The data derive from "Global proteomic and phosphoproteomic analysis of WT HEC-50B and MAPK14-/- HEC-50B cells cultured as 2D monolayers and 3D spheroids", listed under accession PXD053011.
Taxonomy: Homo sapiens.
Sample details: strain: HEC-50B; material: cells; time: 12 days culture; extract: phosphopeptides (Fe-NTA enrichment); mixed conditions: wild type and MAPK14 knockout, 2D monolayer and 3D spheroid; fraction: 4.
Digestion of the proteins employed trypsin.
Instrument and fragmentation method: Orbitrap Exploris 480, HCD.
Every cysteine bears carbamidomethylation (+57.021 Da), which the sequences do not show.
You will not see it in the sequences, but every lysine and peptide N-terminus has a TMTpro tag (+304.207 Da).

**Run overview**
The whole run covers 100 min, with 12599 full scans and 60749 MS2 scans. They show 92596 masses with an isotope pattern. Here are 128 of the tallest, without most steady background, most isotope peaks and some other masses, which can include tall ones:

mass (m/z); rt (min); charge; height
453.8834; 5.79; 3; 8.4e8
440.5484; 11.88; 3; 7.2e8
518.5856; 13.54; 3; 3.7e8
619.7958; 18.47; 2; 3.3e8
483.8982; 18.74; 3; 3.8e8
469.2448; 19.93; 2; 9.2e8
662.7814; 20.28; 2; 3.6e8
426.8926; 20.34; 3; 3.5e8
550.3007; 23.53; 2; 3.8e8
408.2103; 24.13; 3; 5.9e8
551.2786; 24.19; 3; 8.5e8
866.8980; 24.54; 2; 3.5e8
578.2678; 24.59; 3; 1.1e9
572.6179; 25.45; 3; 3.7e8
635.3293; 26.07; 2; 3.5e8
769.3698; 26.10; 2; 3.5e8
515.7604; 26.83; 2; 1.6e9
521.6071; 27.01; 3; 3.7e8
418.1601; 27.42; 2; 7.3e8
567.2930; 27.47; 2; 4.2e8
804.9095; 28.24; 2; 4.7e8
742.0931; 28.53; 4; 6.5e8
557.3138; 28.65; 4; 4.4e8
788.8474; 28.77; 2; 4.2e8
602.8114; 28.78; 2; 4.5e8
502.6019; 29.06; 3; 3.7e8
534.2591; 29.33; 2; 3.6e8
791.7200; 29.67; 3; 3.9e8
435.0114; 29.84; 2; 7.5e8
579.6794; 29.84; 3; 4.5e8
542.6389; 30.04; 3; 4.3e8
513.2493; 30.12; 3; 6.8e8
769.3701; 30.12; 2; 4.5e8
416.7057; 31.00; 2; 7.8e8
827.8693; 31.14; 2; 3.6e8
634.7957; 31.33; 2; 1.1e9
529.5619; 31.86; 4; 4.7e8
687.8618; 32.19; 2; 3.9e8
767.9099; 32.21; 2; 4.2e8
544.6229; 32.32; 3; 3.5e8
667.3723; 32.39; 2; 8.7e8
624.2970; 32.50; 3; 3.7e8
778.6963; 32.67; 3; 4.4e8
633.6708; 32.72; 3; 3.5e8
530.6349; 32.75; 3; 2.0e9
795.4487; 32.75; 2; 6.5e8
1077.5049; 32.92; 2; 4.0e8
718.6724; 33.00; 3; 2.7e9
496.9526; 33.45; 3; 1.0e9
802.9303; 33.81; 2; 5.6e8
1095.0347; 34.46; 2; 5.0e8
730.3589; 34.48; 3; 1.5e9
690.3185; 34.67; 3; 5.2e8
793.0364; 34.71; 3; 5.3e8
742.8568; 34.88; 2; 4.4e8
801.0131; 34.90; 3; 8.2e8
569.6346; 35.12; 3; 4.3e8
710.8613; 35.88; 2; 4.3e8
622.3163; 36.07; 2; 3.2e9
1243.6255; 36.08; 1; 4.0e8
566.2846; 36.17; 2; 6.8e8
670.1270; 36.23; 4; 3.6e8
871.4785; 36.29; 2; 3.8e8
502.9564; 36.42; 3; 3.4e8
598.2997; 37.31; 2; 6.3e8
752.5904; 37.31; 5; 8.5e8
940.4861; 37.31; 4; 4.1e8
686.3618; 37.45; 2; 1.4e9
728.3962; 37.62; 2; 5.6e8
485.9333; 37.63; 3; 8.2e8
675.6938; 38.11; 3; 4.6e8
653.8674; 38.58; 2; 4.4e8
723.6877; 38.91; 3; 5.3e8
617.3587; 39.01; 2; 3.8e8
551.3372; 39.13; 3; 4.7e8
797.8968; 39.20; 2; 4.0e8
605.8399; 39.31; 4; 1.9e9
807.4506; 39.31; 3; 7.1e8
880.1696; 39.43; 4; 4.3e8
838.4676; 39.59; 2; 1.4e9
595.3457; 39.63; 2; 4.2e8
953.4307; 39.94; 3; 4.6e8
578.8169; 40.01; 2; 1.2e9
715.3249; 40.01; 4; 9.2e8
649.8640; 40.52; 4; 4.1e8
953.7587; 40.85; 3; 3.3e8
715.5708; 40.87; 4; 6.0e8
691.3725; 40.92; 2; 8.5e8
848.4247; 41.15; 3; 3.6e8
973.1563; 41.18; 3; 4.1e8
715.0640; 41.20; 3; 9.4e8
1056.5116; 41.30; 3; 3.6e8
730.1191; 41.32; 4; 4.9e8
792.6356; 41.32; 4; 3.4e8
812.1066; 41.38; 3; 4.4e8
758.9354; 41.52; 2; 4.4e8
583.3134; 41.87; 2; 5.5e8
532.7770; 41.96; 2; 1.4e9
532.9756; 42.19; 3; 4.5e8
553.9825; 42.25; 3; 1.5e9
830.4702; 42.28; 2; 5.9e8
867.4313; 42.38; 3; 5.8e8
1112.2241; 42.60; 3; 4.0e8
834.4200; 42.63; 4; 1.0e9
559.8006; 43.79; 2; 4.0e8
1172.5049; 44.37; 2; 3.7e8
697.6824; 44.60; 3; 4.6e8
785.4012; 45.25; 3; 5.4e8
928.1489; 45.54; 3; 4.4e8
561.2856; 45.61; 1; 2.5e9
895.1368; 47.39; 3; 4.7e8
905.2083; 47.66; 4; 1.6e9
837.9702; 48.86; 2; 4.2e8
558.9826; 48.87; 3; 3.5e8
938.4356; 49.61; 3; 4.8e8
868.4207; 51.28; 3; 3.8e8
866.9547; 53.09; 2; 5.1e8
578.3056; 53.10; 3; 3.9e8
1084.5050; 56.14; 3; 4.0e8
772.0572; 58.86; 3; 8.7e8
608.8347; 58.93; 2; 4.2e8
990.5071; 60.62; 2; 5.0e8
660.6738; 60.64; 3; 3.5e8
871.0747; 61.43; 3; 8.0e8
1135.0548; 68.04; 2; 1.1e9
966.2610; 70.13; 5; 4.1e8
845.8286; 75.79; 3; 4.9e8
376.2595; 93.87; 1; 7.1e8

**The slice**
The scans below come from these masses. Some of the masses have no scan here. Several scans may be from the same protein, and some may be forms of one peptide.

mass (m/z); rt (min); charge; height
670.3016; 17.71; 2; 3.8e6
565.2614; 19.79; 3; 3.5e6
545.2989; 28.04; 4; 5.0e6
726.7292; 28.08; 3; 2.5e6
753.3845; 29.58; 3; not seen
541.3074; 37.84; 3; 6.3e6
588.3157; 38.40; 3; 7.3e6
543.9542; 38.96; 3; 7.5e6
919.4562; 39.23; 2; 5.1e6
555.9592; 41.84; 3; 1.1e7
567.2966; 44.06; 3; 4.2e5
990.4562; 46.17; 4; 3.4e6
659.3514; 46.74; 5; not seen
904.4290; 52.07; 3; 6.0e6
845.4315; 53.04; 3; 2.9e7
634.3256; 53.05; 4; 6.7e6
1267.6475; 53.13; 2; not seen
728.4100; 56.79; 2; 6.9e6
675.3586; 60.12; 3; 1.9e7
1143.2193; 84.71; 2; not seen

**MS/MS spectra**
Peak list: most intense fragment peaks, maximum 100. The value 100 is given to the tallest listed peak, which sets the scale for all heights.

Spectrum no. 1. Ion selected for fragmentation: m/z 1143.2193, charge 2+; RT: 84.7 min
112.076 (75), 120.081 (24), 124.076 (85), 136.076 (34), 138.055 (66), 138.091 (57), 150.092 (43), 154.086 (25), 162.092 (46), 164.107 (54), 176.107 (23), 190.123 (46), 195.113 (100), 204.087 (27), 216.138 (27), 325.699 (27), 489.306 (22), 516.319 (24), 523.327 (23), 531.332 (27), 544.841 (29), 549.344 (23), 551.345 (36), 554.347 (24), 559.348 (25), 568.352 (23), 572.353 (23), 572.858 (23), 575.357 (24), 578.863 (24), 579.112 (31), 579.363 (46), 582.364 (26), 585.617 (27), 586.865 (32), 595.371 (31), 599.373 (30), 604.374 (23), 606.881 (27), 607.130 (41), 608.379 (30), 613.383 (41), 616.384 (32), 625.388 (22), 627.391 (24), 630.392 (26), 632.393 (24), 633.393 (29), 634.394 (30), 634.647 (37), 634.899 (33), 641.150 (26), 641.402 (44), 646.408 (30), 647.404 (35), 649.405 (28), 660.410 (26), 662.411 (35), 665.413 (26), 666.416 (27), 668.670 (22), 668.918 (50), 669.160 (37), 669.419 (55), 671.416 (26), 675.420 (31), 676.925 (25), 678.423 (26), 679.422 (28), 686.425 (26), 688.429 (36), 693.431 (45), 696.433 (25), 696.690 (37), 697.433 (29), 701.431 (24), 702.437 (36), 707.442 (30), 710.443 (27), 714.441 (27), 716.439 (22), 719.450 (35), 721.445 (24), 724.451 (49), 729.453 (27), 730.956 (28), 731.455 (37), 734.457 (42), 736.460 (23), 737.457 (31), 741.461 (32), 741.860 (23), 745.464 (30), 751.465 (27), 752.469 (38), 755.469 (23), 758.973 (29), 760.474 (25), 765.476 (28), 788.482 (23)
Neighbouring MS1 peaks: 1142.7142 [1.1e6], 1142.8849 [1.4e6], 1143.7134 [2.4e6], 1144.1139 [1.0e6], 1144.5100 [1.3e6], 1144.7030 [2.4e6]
ID: not identified

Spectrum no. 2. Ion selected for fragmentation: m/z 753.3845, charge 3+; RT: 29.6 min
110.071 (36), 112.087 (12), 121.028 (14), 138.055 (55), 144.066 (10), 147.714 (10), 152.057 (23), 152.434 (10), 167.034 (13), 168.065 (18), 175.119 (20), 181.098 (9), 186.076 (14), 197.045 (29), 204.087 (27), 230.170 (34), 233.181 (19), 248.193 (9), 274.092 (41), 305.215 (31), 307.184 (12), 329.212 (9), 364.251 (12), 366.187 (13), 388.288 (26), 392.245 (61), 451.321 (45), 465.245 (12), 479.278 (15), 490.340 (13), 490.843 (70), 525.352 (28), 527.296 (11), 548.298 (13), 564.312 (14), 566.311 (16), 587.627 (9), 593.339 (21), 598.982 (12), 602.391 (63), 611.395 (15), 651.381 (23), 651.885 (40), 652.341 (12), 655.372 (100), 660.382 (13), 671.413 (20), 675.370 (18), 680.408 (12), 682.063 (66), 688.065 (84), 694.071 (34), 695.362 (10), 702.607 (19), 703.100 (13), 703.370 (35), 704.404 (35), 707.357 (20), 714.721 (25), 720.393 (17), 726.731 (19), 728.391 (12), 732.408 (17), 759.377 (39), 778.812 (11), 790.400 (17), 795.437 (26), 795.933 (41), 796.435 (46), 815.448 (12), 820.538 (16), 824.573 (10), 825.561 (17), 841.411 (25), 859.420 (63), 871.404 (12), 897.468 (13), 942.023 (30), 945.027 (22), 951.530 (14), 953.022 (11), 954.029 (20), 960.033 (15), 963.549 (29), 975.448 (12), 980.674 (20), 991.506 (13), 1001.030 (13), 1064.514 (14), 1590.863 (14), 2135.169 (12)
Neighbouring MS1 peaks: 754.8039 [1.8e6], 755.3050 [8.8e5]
ID: SSSHSS(+79.97)PGS(+79.97)PKK
Probability correct: 0.95
Source protein: Zinc finger CCHC domain-containing protein 8 (ZCCHC8, Q6NZY4)
Identified fragments:
451.321  y1 +K
980.674  y3 +PK
490.843  y3^2+
651.381  y6^2+ +PGS(+79.97)
392.245  b1 +S
479.278  b2 +S
566.311  b3 +S
703.370  b4 +H
790.400  b5 +S
525.352  y4-H3PO4^2+
602.391  y6-H3PO4^2+
548.298  b3-H2O
859.420  b6-H3PO4
364.251  a1
675.370  a4
110.071  H immonium
305.215  intact tag

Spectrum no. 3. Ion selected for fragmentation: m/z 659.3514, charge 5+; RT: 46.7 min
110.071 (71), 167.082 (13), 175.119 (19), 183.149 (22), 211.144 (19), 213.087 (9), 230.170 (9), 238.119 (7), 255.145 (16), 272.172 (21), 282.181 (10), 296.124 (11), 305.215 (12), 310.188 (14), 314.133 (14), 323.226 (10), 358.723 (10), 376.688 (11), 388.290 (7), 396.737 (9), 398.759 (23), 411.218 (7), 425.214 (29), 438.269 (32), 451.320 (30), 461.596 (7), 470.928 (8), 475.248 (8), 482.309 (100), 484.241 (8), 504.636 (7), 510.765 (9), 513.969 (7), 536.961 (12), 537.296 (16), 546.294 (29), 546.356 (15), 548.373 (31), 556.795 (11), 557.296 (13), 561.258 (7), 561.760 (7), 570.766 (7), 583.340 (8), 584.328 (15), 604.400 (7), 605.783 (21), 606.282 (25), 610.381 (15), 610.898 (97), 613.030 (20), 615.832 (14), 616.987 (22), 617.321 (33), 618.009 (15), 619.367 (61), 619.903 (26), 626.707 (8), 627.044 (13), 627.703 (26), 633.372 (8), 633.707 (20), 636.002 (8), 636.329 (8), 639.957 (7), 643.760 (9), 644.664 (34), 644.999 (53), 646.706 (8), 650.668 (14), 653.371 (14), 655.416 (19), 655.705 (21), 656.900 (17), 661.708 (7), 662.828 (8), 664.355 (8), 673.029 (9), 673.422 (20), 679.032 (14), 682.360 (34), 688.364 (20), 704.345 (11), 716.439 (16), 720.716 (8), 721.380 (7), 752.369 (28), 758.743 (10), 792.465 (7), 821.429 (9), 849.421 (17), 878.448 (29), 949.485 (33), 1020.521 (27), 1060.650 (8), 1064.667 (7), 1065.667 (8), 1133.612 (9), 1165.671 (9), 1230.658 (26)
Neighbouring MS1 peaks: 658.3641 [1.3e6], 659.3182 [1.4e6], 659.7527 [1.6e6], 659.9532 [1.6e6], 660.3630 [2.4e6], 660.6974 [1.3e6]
ID: HVVRPPPRS(+79.97)PEPDTLPLAAGSDHPLPR
Probability correct: 0.98
Source protein: F-box/LRR-repeat protein 19 (FBXL19, Q6PCT2)
Identified fragments:
175.119  y1 +R
272.172  y2 +P
482.309  y4 +PL
619.367  y5 +H
310.188  y5^2+
821.429  y7 +SD
411.218  y7^2+
878.448  y8 +G
949.485  y9 +A
475.248  y9^2+
1020.521  y10 +A
510.765  y10^2+
1133.612  y11 +L
1230.658  y12 +P
615.832  y12^2+
398.759  b4^2+
470.928  b9^3+
546.294  b11^3+ +PE
616.987  b13^3+ +PD
650.668  b14^3+ +T
688.364  b15^3+ +L
720.716  b16^3+ +P
255.145  y2-NH3
656.900  b9-H3PO4^2+
282.181  PLA internal
296.124  PDT-H2O internal
314.133  PDT internal
110.071  H immonium
305.215  intact tag
617.321  b13^3+ isotope

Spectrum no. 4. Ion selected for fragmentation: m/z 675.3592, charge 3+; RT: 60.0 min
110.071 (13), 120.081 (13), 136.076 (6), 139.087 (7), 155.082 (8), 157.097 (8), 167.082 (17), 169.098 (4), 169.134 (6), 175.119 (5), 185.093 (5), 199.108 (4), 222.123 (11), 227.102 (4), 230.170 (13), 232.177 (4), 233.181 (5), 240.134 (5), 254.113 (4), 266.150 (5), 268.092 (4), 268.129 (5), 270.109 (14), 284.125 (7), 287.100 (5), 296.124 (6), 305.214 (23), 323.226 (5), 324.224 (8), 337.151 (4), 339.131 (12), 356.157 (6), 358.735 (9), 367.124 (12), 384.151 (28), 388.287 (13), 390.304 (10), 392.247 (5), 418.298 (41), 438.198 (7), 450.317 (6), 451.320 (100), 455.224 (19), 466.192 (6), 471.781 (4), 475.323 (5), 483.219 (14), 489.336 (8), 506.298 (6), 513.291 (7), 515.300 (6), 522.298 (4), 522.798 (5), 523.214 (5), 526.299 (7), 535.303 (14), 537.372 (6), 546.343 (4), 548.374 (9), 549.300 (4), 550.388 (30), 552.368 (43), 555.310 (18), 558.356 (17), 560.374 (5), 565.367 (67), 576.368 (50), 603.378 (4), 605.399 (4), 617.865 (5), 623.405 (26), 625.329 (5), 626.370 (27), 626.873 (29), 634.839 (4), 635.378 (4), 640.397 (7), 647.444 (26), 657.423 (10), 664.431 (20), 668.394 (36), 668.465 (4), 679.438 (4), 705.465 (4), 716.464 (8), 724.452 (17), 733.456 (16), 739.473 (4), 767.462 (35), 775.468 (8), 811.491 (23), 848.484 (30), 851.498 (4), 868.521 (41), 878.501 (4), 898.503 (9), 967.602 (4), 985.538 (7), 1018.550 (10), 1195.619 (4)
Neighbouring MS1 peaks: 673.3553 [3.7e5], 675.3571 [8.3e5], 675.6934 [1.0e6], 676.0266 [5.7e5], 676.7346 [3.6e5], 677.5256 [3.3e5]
ID: LFPADTS(+79.97)PSTATK
Probability correct: 0.75
Next best: LFPADT(+79.97)SPSTATK - 0.20
Source protein: Zinc finger CCHC domain-containing protein 8 (ZCCHC8, Q6NZY4)
Identified fragments under the best match:
451.320  y1 +K
552.368  y2 +T
623.405  y3 +A
724.452  y4 +T
811.491  y5 +S
418.298  b1 +L
565.367  b2 +F
733.456  b4 +PA
848.484  b5 +D
605.399  y3-H2O
1018.550  b7-H3PO4
390.304  a1
537.372  a2
705.465  a4
284.125  PAD internal
120.081  F immonium
305.214  intact tag

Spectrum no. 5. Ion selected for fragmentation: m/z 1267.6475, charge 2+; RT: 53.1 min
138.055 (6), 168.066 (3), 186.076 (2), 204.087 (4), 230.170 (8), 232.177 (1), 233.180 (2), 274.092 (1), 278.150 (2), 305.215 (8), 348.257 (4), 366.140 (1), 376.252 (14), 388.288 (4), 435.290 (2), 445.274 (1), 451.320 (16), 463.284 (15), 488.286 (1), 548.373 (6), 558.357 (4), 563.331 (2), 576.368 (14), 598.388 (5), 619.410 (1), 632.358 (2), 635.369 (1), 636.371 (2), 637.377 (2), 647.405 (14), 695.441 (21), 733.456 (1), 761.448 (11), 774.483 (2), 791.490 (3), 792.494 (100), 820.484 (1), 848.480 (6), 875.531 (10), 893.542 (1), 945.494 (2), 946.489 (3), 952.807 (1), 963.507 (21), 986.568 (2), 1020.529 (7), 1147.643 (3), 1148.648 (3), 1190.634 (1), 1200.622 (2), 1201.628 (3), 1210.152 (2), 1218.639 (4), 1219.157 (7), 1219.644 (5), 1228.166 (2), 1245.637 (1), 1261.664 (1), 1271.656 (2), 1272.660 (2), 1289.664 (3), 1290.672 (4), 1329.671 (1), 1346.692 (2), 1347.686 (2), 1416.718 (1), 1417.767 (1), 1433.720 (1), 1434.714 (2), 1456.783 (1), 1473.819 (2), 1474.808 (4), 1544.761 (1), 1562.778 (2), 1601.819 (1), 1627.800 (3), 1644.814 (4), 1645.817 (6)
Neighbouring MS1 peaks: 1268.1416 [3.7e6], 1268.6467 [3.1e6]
ID: ASIANSDGPTAGSQT(+79.97)PPFK
Probability correct: 0.90
Next best: ASIANSDGPTAGS(+79.97)QTPPFK - 0.05
Source protein: Phosphatase and actin regulator 2 (PHACTR2, O75167)
Identified fragments under the best match:
451.320  y1 +K
598.388  y2 +F
695.441  y3 +P
792.494  y4 +P
376.252  b1 +A
463.284  b2 +S
576.368  b3 +I
647.405  b4 +A
761.448  b5 +N
848.480  b6 +S
963.507  b7 +D
1020.529  b8 +G
1218.639  b10 +PT
1289.664  b11 +A
1346.692  b12 +G
1433.720  b13 +S
774.483  y4-H2O
875.531  y5-H3PO4
1147.643  y8-H3PO4
445.274  b2-H2O
558.357  b3-H2O
945.494  b7-H2O
946.489  b7-NH3
1200.622  b10-H2O
1271.656  b11-H2O
1329.671  b12-NH3
1544.761  b14-NH3
1644.814  b15-H3PO4
348.257  a1
435.290  a2
548.373  a3
619.410  a4
733.456  a5
820.484  a6
1190.634  a10
1261.664  a11
305.215  intact tag
1148.648  y8-H3PO4 isotope
1201.628  b10-H2O isotope
1219.644  b10 isotope
1272.660  b11-H2O isotope
1290.672  b11 isotope
1347.686  b12 isotope
1434.714  b13 isotope
1645.817  b15-H3PO4 isotope

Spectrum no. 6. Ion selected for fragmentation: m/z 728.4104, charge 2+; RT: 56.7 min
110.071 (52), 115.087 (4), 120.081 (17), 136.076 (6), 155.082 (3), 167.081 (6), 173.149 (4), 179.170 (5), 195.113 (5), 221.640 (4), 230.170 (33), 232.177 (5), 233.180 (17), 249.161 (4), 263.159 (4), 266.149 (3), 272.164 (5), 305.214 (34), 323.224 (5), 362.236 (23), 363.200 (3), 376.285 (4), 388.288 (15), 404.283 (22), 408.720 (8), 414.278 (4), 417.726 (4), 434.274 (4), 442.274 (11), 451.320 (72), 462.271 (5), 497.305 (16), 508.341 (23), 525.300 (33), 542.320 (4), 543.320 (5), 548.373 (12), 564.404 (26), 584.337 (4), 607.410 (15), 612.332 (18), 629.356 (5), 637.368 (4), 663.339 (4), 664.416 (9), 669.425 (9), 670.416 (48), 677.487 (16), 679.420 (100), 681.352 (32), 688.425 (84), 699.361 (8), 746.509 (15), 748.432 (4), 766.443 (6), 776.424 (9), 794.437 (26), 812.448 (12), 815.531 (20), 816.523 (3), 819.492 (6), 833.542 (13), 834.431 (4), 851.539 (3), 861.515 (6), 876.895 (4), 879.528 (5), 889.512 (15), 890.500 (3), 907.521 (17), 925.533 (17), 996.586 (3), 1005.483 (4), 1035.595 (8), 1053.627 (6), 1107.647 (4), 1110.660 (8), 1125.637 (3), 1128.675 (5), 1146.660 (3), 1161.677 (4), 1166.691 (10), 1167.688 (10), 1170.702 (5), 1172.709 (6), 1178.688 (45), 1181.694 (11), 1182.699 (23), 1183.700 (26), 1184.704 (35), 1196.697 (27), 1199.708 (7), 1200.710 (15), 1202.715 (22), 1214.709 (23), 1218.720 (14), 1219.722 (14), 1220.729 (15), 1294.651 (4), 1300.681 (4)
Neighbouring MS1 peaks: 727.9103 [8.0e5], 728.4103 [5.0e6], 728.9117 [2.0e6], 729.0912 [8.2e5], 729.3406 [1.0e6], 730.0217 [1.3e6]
ID: GYSS(+79.97)LLK
Probability correct: 0.99
Source protein: Probable ATP-dependent RNA helicase DDX5 (DDX5, P17844)
Identified fragments:
451.320  y1 +K
564.404  y2 +L
677.487  y3 +L
362.236  b1 +G
525.300  b2 +Y
612.332  b3 +S
746.509  y4-H3PO4
833.542  y5-H3PO4
681.352  b4-H3PO4
794.437  b5-H3PO4
907.521  b6-H3PO4
497.305  a2
584.337  a3
679.420  p-H3PO4^2+
136.076  Y immonium
305.214  intact tag

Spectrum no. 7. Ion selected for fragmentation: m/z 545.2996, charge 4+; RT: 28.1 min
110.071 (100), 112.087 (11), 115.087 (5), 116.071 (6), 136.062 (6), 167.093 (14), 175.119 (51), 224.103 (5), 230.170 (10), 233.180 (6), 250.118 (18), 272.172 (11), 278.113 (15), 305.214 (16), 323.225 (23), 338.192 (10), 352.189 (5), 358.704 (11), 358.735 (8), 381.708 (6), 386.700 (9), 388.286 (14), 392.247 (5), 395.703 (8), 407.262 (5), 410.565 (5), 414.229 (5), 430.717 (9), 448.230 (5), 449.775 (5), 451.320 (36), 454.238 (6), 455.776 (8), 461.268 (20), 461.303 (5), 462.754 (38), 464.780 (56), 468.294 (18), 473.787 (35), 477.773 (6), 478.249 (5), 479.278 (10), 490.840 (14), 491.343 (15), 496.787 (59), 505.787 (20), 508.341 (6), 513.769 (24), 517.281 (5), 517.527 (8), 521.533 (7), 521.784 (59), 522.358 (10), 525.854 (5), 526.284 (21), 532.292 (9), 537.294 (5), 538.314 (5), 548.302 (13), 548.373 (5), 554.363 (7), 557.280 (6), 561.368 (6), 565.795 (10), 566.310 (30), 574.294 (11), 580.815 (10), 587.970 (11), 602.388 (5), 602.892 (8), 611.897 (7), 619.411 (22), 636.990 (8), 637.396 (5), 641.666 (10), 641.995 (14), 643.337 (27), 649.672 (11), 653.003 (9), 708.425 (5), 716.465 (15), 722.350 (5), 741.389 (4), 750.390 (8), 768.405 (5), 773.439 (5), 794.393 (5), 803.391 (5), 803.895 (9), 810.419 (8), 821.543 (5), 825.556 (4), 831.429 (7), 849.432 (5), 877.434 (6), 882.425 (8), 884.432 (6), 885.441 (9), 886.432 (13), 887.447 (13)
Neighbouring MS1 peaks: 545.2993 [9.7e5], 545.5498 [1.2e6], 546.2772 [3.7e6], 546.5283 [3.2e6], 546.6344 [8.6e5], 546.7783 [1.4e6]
Relative to scan 2, the neutral mass is about 79.96 Da lighter. The peaks in common include scan 2's b1, b2, b3, y1 and y3^2+.
ID: SSSHSSPGS(+79.97)PKK
Probability correct: 0.90
Source protein: Zinc finger CCHC domain-containing protein 8 (ZCCHC8, Q6NZY4)
Identified fragments:
451.320  y1 +K
490.840  y3^2+ +PK
392.247  b1 +S
479.278  b2 +S
566.310  b3 +S
352.189  b4^2+ +H
395.703  b5^2+ +S
877.434  b6 +S
602.388  y6-H3PO4^2+
461.268  b2-H2O
548.302  b3-H2O
386.700  b5-H2O^2+
538.314  a3
849.432  a6
110.071  H immonium
305.214  intact tag
491.343  y3^2+ isotope

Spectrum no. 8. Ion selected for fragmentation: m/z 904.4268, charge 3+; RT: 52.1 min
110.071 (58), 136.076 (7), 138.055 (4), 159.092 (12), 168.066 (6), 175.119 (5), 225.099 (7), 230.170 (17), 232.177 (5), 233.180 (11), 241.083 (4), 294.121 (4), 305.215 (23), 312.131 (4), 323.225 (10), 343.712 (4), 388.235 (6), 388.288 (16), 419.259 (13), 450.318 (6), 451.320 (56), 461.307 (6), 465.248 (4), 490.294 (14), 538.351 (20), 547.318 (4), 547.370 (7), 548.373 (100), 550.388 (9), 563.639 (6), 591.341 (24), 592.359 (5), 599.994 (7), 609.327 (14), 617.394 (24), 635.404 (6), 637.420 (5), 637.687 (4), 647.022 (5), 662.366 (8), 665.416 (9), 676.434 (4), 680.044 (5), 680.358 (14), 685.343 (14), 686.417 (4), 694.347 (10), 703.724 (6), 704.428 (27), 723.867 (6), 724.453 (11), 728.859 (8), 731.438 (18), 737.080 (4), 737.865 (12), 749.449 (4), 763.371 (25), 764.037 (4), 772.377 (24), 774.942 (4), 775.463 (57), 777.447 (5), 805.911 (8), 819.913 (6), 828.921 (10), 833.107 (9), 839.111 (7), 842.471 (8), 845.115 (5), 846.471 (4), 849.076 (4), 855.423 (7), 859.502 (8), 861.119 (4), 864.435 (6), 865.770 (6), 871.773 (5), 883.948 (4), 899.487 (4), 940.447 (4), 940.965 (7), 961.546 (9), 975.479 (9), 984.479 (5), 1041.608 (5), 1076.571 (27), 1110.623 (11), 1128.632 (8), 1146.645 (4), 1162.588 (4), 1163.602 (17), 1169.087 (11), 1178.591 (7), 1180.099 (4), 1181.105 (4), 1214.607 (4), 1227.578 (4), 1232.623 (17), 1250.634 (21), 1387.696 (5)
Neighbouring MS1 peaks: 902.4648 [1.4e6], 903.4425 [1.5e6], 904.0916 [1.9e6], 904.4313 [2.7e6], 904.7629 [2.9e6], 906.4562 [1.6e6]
ID: NATLAWDSSHSS(+79.97)IQNS(+79.97)PK
Probability correct: 0.55
Next best: NATLAWDSSHS(+79.97)SIQNS(+79.97)PK - 0.30; NATLAWDSS(+79.97)HSSIQNS(+79.97)PK - 0.05
Source protein: ATP-binding cassette sub-family C member 5 (ABCC5, O15440)
Identified fragments under the best match:
451.320  y1 +K
548.373  y2 +P
419.259  b1 +N
490.294  b2 +A
591.341  b3 +T
704.428  b4 +L
775.463  b5 +A
961.546  b6 +W
1076.571  b7 +D
1163.602  b8 +S
1250.634  b9 +S
1387.696  b10 +H
694.347  b10^2+
737.865  b11^2+ +S
617.394  y3-H3PO4
731.438  y4-H3PO4
859.502  y5-H3PO4
940.447  y5-NH3
686.417  b4-H2O
1232.623  b9-H2O
685.343  b10-H2O^2+
728.859  b11-H2O^2+
772.377  b12-H3PO4^2+
828.921  b13-H3PO4^2+
676.434  a4
871.773  p-H3PO4^3+
225.099  SH internal
294.121  SSH-H2O internal
312.131  SSH internal
110.071  H immonium
159.092  W immonium
305.215  intact tag

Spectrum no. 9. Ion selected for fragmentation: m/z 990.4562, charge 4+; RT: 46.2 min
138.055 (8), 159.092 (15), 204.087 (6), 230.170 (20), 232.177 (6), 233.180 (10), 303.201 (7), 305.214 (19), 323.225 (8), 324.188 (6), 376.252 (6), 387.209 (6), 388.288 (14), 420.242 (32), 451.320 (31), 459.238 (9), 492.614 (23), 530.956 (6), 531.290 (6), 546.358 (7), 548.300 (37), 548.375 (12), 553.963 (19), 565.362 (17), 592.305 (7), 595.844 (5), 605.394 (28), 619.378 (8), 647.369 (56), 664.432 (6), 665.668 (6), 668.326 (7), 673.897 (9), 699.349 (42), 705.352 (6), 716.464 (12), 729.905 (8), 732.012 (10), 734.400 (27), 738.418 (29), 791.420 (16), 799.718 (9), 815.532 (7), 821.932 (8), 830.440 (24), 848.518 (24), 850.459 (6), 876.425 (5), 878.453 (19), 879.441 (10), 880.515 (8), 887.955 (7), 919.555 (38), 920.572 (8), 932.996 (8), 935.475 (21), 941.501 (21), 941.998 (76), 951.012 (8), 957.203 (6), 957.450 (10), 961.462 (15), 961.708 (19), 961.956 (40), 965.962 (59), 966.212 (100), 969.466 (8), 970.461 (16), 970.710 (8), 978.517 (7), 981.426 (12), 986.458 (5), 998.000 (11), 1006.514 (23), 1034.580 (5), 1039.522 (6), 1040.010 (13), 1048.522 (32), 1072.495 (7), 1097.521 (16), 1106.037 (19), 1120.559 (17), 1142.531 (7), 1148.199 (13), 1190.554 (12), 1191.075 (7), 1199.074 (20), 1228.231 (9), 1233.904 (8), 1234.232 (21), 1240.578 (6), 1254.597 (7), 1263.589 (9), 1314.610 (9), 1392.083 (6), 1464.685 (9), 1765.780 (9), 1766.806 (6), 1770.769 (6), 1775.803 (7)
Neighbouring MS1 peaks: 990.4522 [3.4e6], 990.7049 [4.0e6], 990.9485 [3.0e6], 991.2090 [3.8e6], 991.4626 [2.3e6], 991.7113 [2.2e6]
ID: DQVSGSGANNTEWDTGYDS(+79.97)DERRDAPSVNK
Probability correct: 0.99
Source protein: Fibroblast growth factor receptor substrate 2 (FRS2, Q8WU20)
Identified fragments:
451.320  y1 +K
565.362  y2 +N
664.432  y3 +V
848.518  y5 +PS
919.555  y6 +A
1034.580  y7 +D
595.844  y8^2+ +R
673.897  y9^2+ +R
738.418  y10^2+ +E
492.614  y10^3+
530.956  y11^3+ +D
732.012  y16^3+
420.242  b1 +D
548.300  b2 +Q
647.369  b3 +V
734.400  b4 +S
791.420  b5 +G
878.453  b6 +S
935.475  b7 +G
1006.514  b8 +A
1120.559  b9 +N
1464.685  b12 +NTE
729.905  y10-NH3^2+
830.440  y12-H3PO4^2+
887.955  y13-H3PO4^2+
998.000  y15-H3PO4^2+
1048.522  y16-H3PO4^2+
1106.037  y17-H3PO4^2+
1199.074  y18-H3PO4^2+
1263.589  y19-H3PO4^2+
619.378  a3
850.459  a6
978.517  a8
965.962  p-H3PO4^4+
159.092  W immonium
305.214  intact tag
531.290  y11^3+ isotope
966.212  p-H3PO4^4+ isotope

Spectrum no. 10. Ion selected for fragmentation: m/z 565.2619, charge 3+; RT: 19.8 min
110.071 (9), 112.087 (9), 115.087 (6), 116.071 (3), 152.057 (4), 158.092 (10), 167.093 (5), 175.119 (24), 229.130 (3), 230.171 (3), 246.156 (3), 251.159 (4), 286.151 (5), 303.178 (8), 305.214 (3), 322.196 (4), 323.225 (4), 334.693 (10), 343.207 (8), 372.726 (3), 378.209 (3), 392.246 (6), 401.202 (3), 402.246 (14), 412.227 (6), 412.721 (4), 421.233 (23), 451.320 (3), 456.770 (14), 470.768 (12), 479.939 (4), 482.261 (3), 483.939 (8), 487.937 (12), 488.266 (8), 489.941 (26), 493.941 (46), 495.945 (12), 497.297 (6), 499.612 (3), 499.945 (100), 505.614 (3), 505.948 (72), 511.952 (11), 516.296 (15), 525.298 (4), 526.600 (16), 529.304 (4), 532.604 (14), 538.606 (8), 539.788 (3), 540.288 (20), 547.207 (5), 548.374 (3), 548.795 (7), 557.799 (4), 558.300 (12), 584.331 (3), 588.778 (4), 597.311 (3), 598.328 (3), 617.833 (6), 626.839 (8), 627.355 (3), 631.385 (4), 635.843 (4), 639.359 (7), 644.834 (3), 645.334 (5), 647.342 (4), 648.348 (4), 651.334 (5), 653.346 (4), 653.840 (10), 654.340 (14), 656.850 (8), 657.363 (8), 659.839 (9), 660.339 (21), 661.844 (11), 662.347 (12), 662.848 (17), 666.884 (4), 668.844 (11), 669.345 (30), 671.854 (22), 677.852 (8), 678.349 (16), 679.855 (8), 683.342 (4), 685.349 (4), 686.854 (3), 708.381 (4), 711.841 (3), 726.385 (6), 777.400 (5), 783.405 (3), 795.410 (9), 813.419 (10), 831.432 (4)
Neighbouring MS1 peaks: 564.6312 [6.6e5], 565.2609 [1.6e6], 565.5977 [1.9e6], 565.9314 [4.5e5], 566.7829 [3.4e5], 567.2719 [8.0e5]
ID: SHRSS(+79.97)VSS(+79.97)VGAR
Probability correct: 0.45
Next best: SHRSS(+79.97)VS(+79.97)SVGAR - 0.25; SHRS(+79.97)SVSS(+79.97)VGAR - 0.15; SHRS(+79.97)SVS(+79.97)SVGAR - 0.10
Source protein: Putative FERM domain-containing protein FRMD8P1 (FRMD8P1, Q9BZ68) (or a close relative)
Identified fragments under the best match:
175.119  y1 +R
246.156  y2 +A
303.178  y3 +G
402.246  y4 +V
392.246  b1 +S
529.304  b2 +H
343.207  b3^2+ +R
158.092  y1-NH3
229.130  y2-NH3
286.151  y3-NH3
558.300  y6-H3PO4
657.363  y7-H3PO4
334.693  b3-NH3^2+
378.209  b4-NH3^2+
421.233  b5-H3PO4^2+
470.768  b6-H3PO4^2+
532.604  p-H3PO4^3+
110.071  H immonium
112.087  R-NH3 immonium
305.214  intact tag

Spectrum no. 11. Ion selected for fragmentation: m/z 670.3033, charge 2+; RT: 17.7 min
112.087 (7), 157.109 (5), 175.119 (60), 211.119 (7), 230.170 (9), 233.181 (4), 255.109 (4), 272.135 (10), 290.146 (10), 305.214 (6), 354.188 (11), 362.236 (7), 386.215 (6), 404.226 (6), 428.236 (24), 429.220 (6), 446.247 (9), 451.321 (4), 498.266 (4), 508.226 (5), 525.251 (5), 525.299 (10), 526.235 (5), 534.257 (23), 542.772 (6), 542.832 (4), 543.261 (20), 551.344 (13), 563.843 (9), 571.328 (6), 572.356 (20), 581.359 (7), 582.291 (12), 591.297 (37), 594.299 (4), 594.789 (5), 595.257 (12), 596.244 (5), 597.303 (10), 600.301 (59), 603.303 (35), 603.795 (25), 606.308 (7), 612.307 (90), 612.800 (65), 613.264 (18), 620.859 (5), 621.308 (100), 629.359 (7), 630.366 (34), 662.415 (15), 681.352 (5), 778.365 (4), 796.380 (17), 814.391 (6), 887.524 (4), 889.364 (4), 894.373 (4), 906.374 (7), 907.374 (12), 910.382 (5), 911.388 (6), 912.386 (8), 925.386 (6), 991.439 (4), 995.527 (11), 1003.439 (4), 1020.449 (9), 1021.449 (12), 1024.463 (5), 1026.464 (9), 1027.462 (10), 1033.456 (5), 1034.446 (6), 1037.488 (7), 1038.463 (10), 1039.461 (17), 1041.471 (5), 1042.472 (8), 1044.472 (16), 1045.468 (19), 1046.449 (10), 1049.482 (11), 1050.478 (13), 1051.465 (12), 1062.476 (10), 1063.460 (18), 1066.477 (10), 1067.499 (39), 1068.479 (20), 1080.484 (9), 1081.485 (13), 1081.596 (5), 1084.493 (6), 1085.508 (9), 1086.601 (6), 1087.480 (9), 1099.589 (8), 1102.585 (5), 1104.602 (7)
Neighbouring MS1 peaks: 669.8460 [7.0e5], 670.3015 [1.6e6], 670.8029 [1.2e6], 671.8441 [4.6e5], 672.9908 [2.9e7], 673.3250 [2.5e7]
ID: GYSS(+79.97)DRDR
Probability correct: 0.80
Next best: GYS(+79.97)SDRDR - 0.20
Source protein: Probable ATP-dependent RNA helicase DDX5 (DDX5, P17844)
Identified fragments under the best match:
175.119  y1 +R
290.146  y2 +D
446.247  y3 +R
362.236  b1 +G
525.299  b2 +Y
157.109  y1-H2O
272.135  y2-H2O
428.236  y3-H2O
429.220  y3-NH3
543.261  y4-H2O
681.352  b4-H3PO4
796.380  b5-H3PO4
1067.499  b7-H3PO4
534.257  b7-H3PO4^2+
621.308  p-H3PO4^2+
112.087  R-NH3 immonium
305.214  intact tag

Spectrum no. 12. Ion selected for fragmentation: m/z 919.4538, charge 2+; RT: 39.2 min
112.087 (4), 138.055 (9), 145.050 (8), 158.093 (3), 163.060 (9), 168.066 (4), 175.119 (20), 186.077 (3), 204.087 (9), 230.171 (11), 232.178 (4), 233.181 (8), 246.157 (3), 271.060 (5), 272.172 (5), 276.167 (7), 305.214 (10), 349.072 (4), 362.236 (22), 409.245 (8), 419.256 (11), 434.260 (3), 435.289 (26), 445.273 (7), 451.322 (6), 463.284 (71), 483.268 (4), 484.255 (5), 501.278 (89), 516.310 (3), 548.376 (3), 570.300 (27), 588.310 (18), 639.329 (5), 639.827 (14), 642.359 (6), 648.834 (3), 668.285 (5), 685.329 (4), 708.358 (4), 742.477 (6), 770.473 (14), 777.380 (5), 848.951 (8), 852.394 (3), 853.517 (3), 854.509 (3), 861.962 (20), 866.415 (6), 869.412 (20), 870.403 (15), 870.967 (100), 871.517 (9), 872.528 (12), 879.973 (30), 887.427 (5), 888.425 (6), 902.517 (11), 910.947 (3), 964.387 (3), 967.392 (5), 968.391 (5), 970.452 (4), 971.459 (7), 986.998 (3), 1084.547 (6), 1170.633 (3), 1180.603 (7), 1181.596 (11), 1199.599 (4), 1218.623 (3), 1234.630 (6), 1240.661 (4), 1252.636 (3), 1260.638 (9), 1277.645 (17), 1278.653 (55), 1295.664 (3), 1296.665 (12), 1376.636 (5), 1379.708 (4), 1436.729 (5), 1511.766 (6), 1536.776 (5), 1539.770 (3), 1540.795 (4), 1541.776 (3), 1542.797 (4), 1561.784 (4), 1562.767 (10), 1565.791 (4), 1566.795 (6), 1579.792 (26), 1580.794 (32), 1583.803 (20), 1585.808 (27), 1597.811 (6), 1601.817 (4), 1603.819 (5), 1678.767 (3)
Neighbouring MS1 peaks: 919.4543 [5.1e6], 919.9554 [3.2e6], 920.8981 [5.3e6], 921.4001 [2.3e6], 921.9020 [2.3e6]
ID: GTPPLTPSDS(+79.97)PQTR
Probability correct: 0.99
Source protein: Zinc finger CCHC domain-containing protein 8 (ZCCHC8, Q6NZY4)
Identified fragments:
175.119  y1 +R
276.167  y2 +T
501.278  y4 +PQ
967.392  y8
362.236  b1 +G
463.284  b2 +T
770.473  b5 +PPL
871.517  b6 +T
1170.633  b9 +PSD
158.093  y1-NH3
483.268  y4-H2O
484.255  y4-NH3
570.300  y5-H3PO4
685.329  y6-H3PO4
869.412  y8-H3PO4
970.452  y9-H3PO4
1180.603  y11-H3PO4
1277.645  y12-H3PO4
639.329  y12-H3PO4^2+
445.273  b2-H2O
853.517  b6-H2O
435.289  a2
742.477  a5
910.947  p-NH3^2+
409.245  TPPL internal
112.087  R-NH3 immonium
305.214  intact tag
968.391  y8 isotope

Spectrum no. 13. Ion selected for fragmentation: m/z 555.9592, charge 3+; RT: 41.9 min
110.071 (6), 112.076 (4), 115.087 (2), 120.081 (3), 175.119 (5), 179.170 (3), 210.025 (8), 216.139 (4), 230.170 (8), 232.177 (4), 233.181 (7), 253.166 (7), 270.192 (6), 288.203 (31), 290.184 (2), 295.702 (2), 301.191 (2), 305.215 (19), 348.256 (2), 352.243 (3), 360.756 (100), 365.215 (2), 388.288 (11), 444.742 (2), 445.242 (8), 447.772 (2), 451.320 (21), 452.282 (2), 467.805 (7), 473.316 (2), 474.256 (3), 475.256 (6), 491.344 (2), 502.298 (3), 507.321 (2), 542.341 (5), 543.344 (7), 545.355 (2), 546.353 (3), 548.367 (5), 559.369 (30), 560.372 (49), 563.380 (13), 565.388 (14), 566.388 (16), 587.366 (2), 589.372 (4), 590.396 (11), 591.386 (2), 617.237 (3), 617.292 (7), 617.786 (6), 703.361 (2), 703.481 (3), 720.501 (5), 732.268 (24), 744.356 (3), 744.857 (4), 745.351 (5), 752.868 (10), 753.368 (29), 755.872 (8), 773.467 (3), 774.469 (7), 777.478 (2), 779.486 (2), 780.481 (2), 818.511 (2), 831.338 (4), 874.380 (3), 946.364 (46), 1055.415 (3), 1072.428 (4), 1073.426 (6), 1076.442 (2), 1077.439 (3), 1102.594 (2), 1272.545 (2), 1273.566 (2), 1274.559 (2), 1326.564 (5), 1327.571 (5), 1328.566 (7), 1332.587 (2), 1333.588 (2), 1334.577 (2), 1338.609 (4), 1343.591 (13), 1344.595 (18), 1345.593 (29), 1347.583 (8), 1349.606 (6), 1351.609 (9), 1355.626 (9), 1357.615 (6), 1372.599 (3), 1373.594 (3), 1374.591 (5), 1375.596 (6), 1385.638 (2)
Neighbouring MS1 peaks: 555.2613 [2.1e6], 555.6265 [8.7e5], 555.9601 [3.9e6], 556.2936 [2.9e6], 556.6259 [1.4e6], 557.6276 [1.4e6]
ID: no reliable match

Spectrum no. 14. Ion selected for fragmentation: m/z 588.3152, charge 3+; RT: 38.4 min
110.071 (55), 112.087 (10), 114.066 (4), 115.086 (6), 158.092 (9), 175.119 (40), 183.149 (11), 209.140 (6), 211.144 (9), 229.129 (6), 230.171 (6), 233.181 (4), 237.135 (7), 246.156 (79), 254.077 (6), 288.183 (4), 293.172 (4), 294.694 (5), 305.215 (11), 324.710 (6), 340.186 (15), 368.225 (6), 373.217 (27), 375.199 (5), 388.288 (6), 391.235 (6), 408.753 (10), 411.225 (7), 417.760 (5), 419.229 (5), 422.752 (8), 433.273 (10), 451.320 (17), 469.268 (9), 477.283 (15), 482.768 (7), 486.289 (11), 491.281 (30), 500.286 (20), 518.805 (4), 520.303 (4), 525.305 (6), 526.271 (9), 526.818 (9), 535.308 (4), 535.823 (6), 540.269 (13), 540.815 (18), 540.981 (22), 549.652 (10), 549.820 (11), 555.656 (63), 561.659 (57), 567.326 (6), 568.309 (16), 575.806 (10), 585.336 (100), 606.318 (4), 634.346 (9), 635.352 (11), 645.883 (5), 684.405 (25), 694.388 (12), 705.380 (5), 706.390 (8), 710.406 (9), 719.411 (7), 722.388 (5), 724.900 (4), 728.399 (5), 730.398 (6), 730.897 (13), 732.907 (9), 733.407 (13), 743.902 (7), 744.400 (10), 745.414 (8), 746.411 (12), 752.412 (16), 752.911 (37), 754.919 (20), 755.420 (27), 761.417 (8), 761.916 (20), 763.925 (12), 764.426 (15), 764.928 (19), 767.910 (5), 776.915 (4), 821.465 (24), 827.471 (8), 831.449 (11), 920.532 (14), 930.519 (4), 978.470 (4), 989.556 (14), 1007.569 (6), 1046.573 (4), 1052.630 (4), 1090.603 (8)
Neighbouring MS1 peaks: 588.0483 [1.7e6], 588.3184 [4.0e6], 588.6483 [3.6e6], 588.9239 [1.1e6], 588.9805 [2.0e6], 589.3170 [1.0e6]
ID: NRTS(+79.97)VHVPLEAR
Probability correct: 0.75
Next best: NRT(+79.97)SVHVPLEAR - 0.25
Source protein: Fibroblast growth factor receptor substrate 2 (FRS2, Q8WU20)
Identified fragments under the best match:
175.119  y1 +R
246.156  y2 +A
375.199  y3 +E
585.336  y5 +PL
293.172  y5^2+
684.405  y6 +V
821.465  y7 +H
920.532  y8 +V
288.183  b2^2+ +NR
540.269  b6^2+
158.092  y1-NH3
229.129  y2-NH3
567.326  y5-H2O
568.309  y5-NH3
989.556  y9-H3PO4
1090.603  y10-H3PO4
373.217  b4-H3PO4^2+
422.752  b5-H3PO4^2+
491.281  b6-H3PO4^2+
540.815  b7-H3PO4^2+
645.883  b9-H3PO4^2+
710.406  b10-H3PO4^2+
555.656  p-H3PO4^3+
183.149  PL-CO internal
209.140  VH-CO internal
211.144  PL internal
237.135  VH internal
340.186  PLE internal
411.225  PLEA internal
110.071  H immonium
112.087  R-NH3 immonium
305.215  intact tag

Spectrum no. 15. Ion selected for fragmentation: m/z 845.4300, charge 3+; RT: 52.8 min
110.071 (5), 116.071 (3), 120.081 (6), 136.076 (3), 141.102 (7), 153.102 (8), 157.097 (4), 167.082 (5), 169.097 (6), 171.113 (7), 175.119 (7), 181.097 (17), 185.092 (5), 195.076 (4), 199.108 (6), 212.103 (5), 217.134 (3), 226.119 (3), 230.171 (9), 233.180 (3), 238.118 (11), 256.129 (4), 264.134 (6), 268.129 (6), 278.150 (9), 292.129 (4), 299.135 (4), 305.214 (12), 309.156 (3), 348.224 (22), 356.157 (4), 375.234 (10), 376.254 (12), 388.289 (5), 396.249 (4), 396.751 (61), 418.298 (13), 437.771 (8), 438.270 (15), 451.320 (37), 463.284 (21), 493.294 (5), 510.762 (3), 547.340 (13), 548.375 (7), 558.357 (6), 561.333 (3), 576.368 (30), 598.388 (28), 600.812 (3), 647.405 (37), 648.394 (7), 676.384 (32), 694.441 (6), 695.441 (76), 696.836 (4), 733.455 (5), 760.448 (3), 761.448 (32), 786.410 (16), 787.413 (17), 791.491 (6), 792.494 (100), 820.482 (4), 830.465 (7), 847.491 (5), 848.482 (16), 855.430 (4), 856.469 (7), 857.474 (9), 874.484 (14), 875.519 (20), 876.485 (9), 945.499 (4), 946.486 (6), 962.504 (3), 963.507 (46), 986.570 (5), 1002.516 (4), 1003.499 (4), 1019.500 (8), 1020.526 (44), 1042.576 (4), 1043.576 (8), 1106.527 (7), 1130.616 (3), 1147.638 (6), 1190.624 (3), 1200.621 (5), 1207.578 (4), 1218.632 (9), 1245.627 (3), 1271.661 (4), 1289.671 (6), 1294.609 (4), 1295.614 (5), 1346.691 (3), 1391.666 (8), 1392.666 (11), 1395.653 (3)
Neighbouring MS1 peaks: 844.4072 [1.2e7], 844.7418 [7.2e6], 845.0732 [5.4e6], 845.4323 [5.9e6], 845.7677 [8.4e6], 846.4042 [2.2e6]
The same neutral mass as scan 5, in a different charge state and at about the same time. The peaks in common include scan 5's b8, b10, b11, b12, y1, y2, y3 and y4.
ID: ASIANSDGPTAGSQT(+79.97)PPFK
Probability correct: 0.98
Source protein: Phosphatase and actin regulator 2 (PHACTR2, O75167)
Identified fragments:
451.320  y1 +K
598.388  y2 +F
695.441  y3 +P
348.224  y3^2+
792.494  y4 +P
396.751  y4^2+
1245.627  y8
376.254  b1 +A
463.284  b2 +S
576.368  b3 +I
647.405  b4 +A
761.448  b5 +N
848.482  b6 +S
963.507  b7 +D
1020.526  b8 +G
1218.632  b10 +PT
1289.671  b11 +A
1346.691  b12 +G
438.270  y5-H3PO4^2+
1147.638  y8-H3PO4
558.357  b3-H2O
830.465  b6-H2O
945.499  b7-H2O
946.486  b7-NH3
1002.516  b8-H2O
1003.499  b8-NH3
1200.621  b10-H2O
1271.661  b11-H2O
548.375  a3
733.455  a5
820.482  a6
171.113  PT-CO internal
181.097  PT-H2O internal
199.108  PT internal
238.118  GPT-H2O internal
256.129  GPT internal
120.081  F immonium
305.214  intact tag

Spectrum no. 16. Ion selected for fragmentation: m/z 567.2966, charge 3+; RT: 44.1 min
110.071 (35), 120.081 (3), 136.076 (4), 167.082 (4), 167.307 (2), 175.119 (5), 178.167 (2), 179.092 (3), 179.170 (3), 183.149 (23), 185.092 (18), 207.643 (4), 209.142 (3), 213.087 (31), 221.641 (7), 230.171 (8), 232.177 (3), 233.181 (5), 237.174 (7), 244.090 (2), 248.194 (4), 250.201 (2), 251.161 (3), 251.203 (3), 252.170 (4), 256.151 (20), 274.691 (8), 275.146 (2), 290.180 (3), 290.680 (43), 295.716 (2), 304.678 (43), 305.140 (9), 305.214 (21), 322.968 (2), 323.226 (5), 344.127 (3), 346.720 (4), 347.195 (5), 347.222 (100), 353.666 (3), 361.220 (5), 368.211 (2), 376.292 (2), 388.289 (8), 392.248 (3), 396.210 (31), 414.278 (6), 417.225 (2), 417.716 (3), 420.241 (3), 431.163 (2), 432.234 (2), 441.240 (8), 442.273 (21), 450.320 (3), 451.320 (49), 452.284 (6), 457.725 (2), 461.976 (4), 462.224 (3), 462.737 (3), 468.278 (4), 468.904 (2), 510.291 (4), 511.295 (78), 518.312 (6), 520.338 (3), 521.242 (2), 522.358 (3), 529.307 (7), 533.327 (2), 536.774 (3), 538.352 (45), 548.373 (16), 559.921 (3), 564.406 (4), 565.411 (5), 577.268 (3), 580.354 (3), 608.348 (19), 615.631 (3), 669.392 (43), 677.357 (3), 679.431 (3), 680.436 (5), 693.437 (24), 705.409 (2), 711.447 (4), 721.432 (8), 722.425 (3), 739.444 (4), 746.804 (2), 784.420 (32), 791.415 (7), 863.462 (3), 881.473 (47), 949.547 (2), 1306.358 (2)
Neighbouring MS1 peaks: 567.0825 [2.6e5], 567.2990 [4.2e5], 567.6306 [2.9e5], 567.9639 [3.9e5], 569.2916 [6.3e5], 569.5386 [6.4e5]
ID: HS(+79.97)PIPDMSK
Probability correct: 0.99
Source protein: Zinc finger CCHC domain-containing protein 8 (ZCCHC8, Q6NZY4)
Identified fragments:
451.320  y1 +K
538.352  y2 +S
669.392  y3 +M
784.420  y4 +D
881.473  y5 +P
441.240  y5^2+
442.273  b1 +H
221.641  b1^2+
305.140  b2^2+ +S(+79.97)
353.666  b3^2+ +P
520.338  y2-H2O
863.462  y5-H2O
432.234  y5-H2O^2+
511.295  b2-H3PO4
256.151  b2-H3PO4^2+
608.348  b3-H3PO4
304.678  b3-H3PO4^2+
721.432  b4-H3PO4
361.220  b4-H3PO4^2+
414.278  a1
185.092  PD-CO internal
213.087  PD internal
344.127  PDM internal
431.163  PDMS internal
110.071  H immonium
305.214  intact tag

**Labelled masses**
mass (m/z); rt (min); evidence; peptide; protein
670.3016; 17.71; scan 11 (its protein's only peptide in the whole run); GYSS(+79.97)DRDR (site uncertain); DDX5 (rests on one peptide)
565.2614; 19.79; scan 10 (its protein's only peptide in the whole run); SHRSS(+79.97)VSS(+79.97)VGAR (site uncertain); FRMD8P1 (or a close relative) (rests on one peptide)
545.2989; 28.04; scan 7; SSSHSSPGS(+79.97)PKK; ZCCHC8
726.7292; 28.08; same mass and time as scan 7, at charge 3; SSSHSSPGS(+79.97)PKK; ZCCHC8
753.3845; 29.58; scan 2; SSSHSS(+79.97)PGS(+79.97)PKK; ZCCHC8
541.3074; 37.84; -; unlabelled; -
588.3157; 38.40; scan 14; NRTS(+79.97)VHVPLEAR (site uncertain); FRS2
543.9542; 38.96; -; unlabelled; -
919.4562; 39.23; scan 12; GTPPLTPSDS(+79.97)PQTR; ZCCHC8
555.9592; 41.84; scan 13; unlabelled; -
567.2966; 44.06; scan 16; HS(+79.97)PIPDMSK; ZCCHC8
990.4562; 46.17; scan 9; DQVSGSGANNTEWDTGYDS(+79.97)DERRDAPSVNK; FRS2
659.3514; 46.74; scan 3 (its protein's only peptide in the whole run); HVVRPPPRS(+79.97)PEPDTLPLAAGSDHPLPR; FBXL19 (rests on one peptide)
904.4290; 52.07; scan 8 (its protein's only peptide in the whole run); NATLAWDSSHSS(+79.97)IQNS(+79.97)PK (site uncertain); ABCC5 (rests on one peptide)
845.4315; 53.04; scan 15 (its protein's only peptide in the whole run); ASIANSDGPTAGSQT(+79.97)PPFK; PHACTR2 (rests on one peptide)
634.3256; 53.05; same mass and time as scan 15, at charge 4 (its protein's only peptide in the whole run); ASIANSDGPTAGSQT(+79.97)PPFK; PHACTR2 (rests on one peptide)
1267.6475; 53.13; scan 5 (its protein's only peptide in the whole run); ASIANSDGPTAGSQT(+79.97)PPFK (site uncertain); PHACTR2 (rests on one peptide)
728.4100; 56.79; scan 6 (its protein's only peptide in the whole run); GYSS(+79.97)LLK; DDX5 (rests on one peptide)
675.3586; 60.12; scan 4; LFPADTS(+79.97)PSTATK (site uncertain); ZCCHC8
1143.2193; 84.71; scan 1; unlabelled; -

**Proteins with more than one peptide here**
- Scans 2, 4, 7, 12 and 16: 4 peptides of Zinc finger CCHC domain-containing protein 8 (ZCCHC8, Q6NZY4). These scans cover residues 419-430, 491-504, 643-655 and 657-665 of its 707 residues.
- Scans 6 and 11: 2 peptides of Probable ATP-dependent RNA helicase DDX5 (DDX5, P17844). These scans cover residues 3-10 and 517-523 of its 614 residues.
- Scans 9 and 14: 2 peptides of Fibroblast growth factor receptor substrate 2 (FRS2, Q8WU20). These scans cover residues 208-219 and 274-303 of its 508 residues.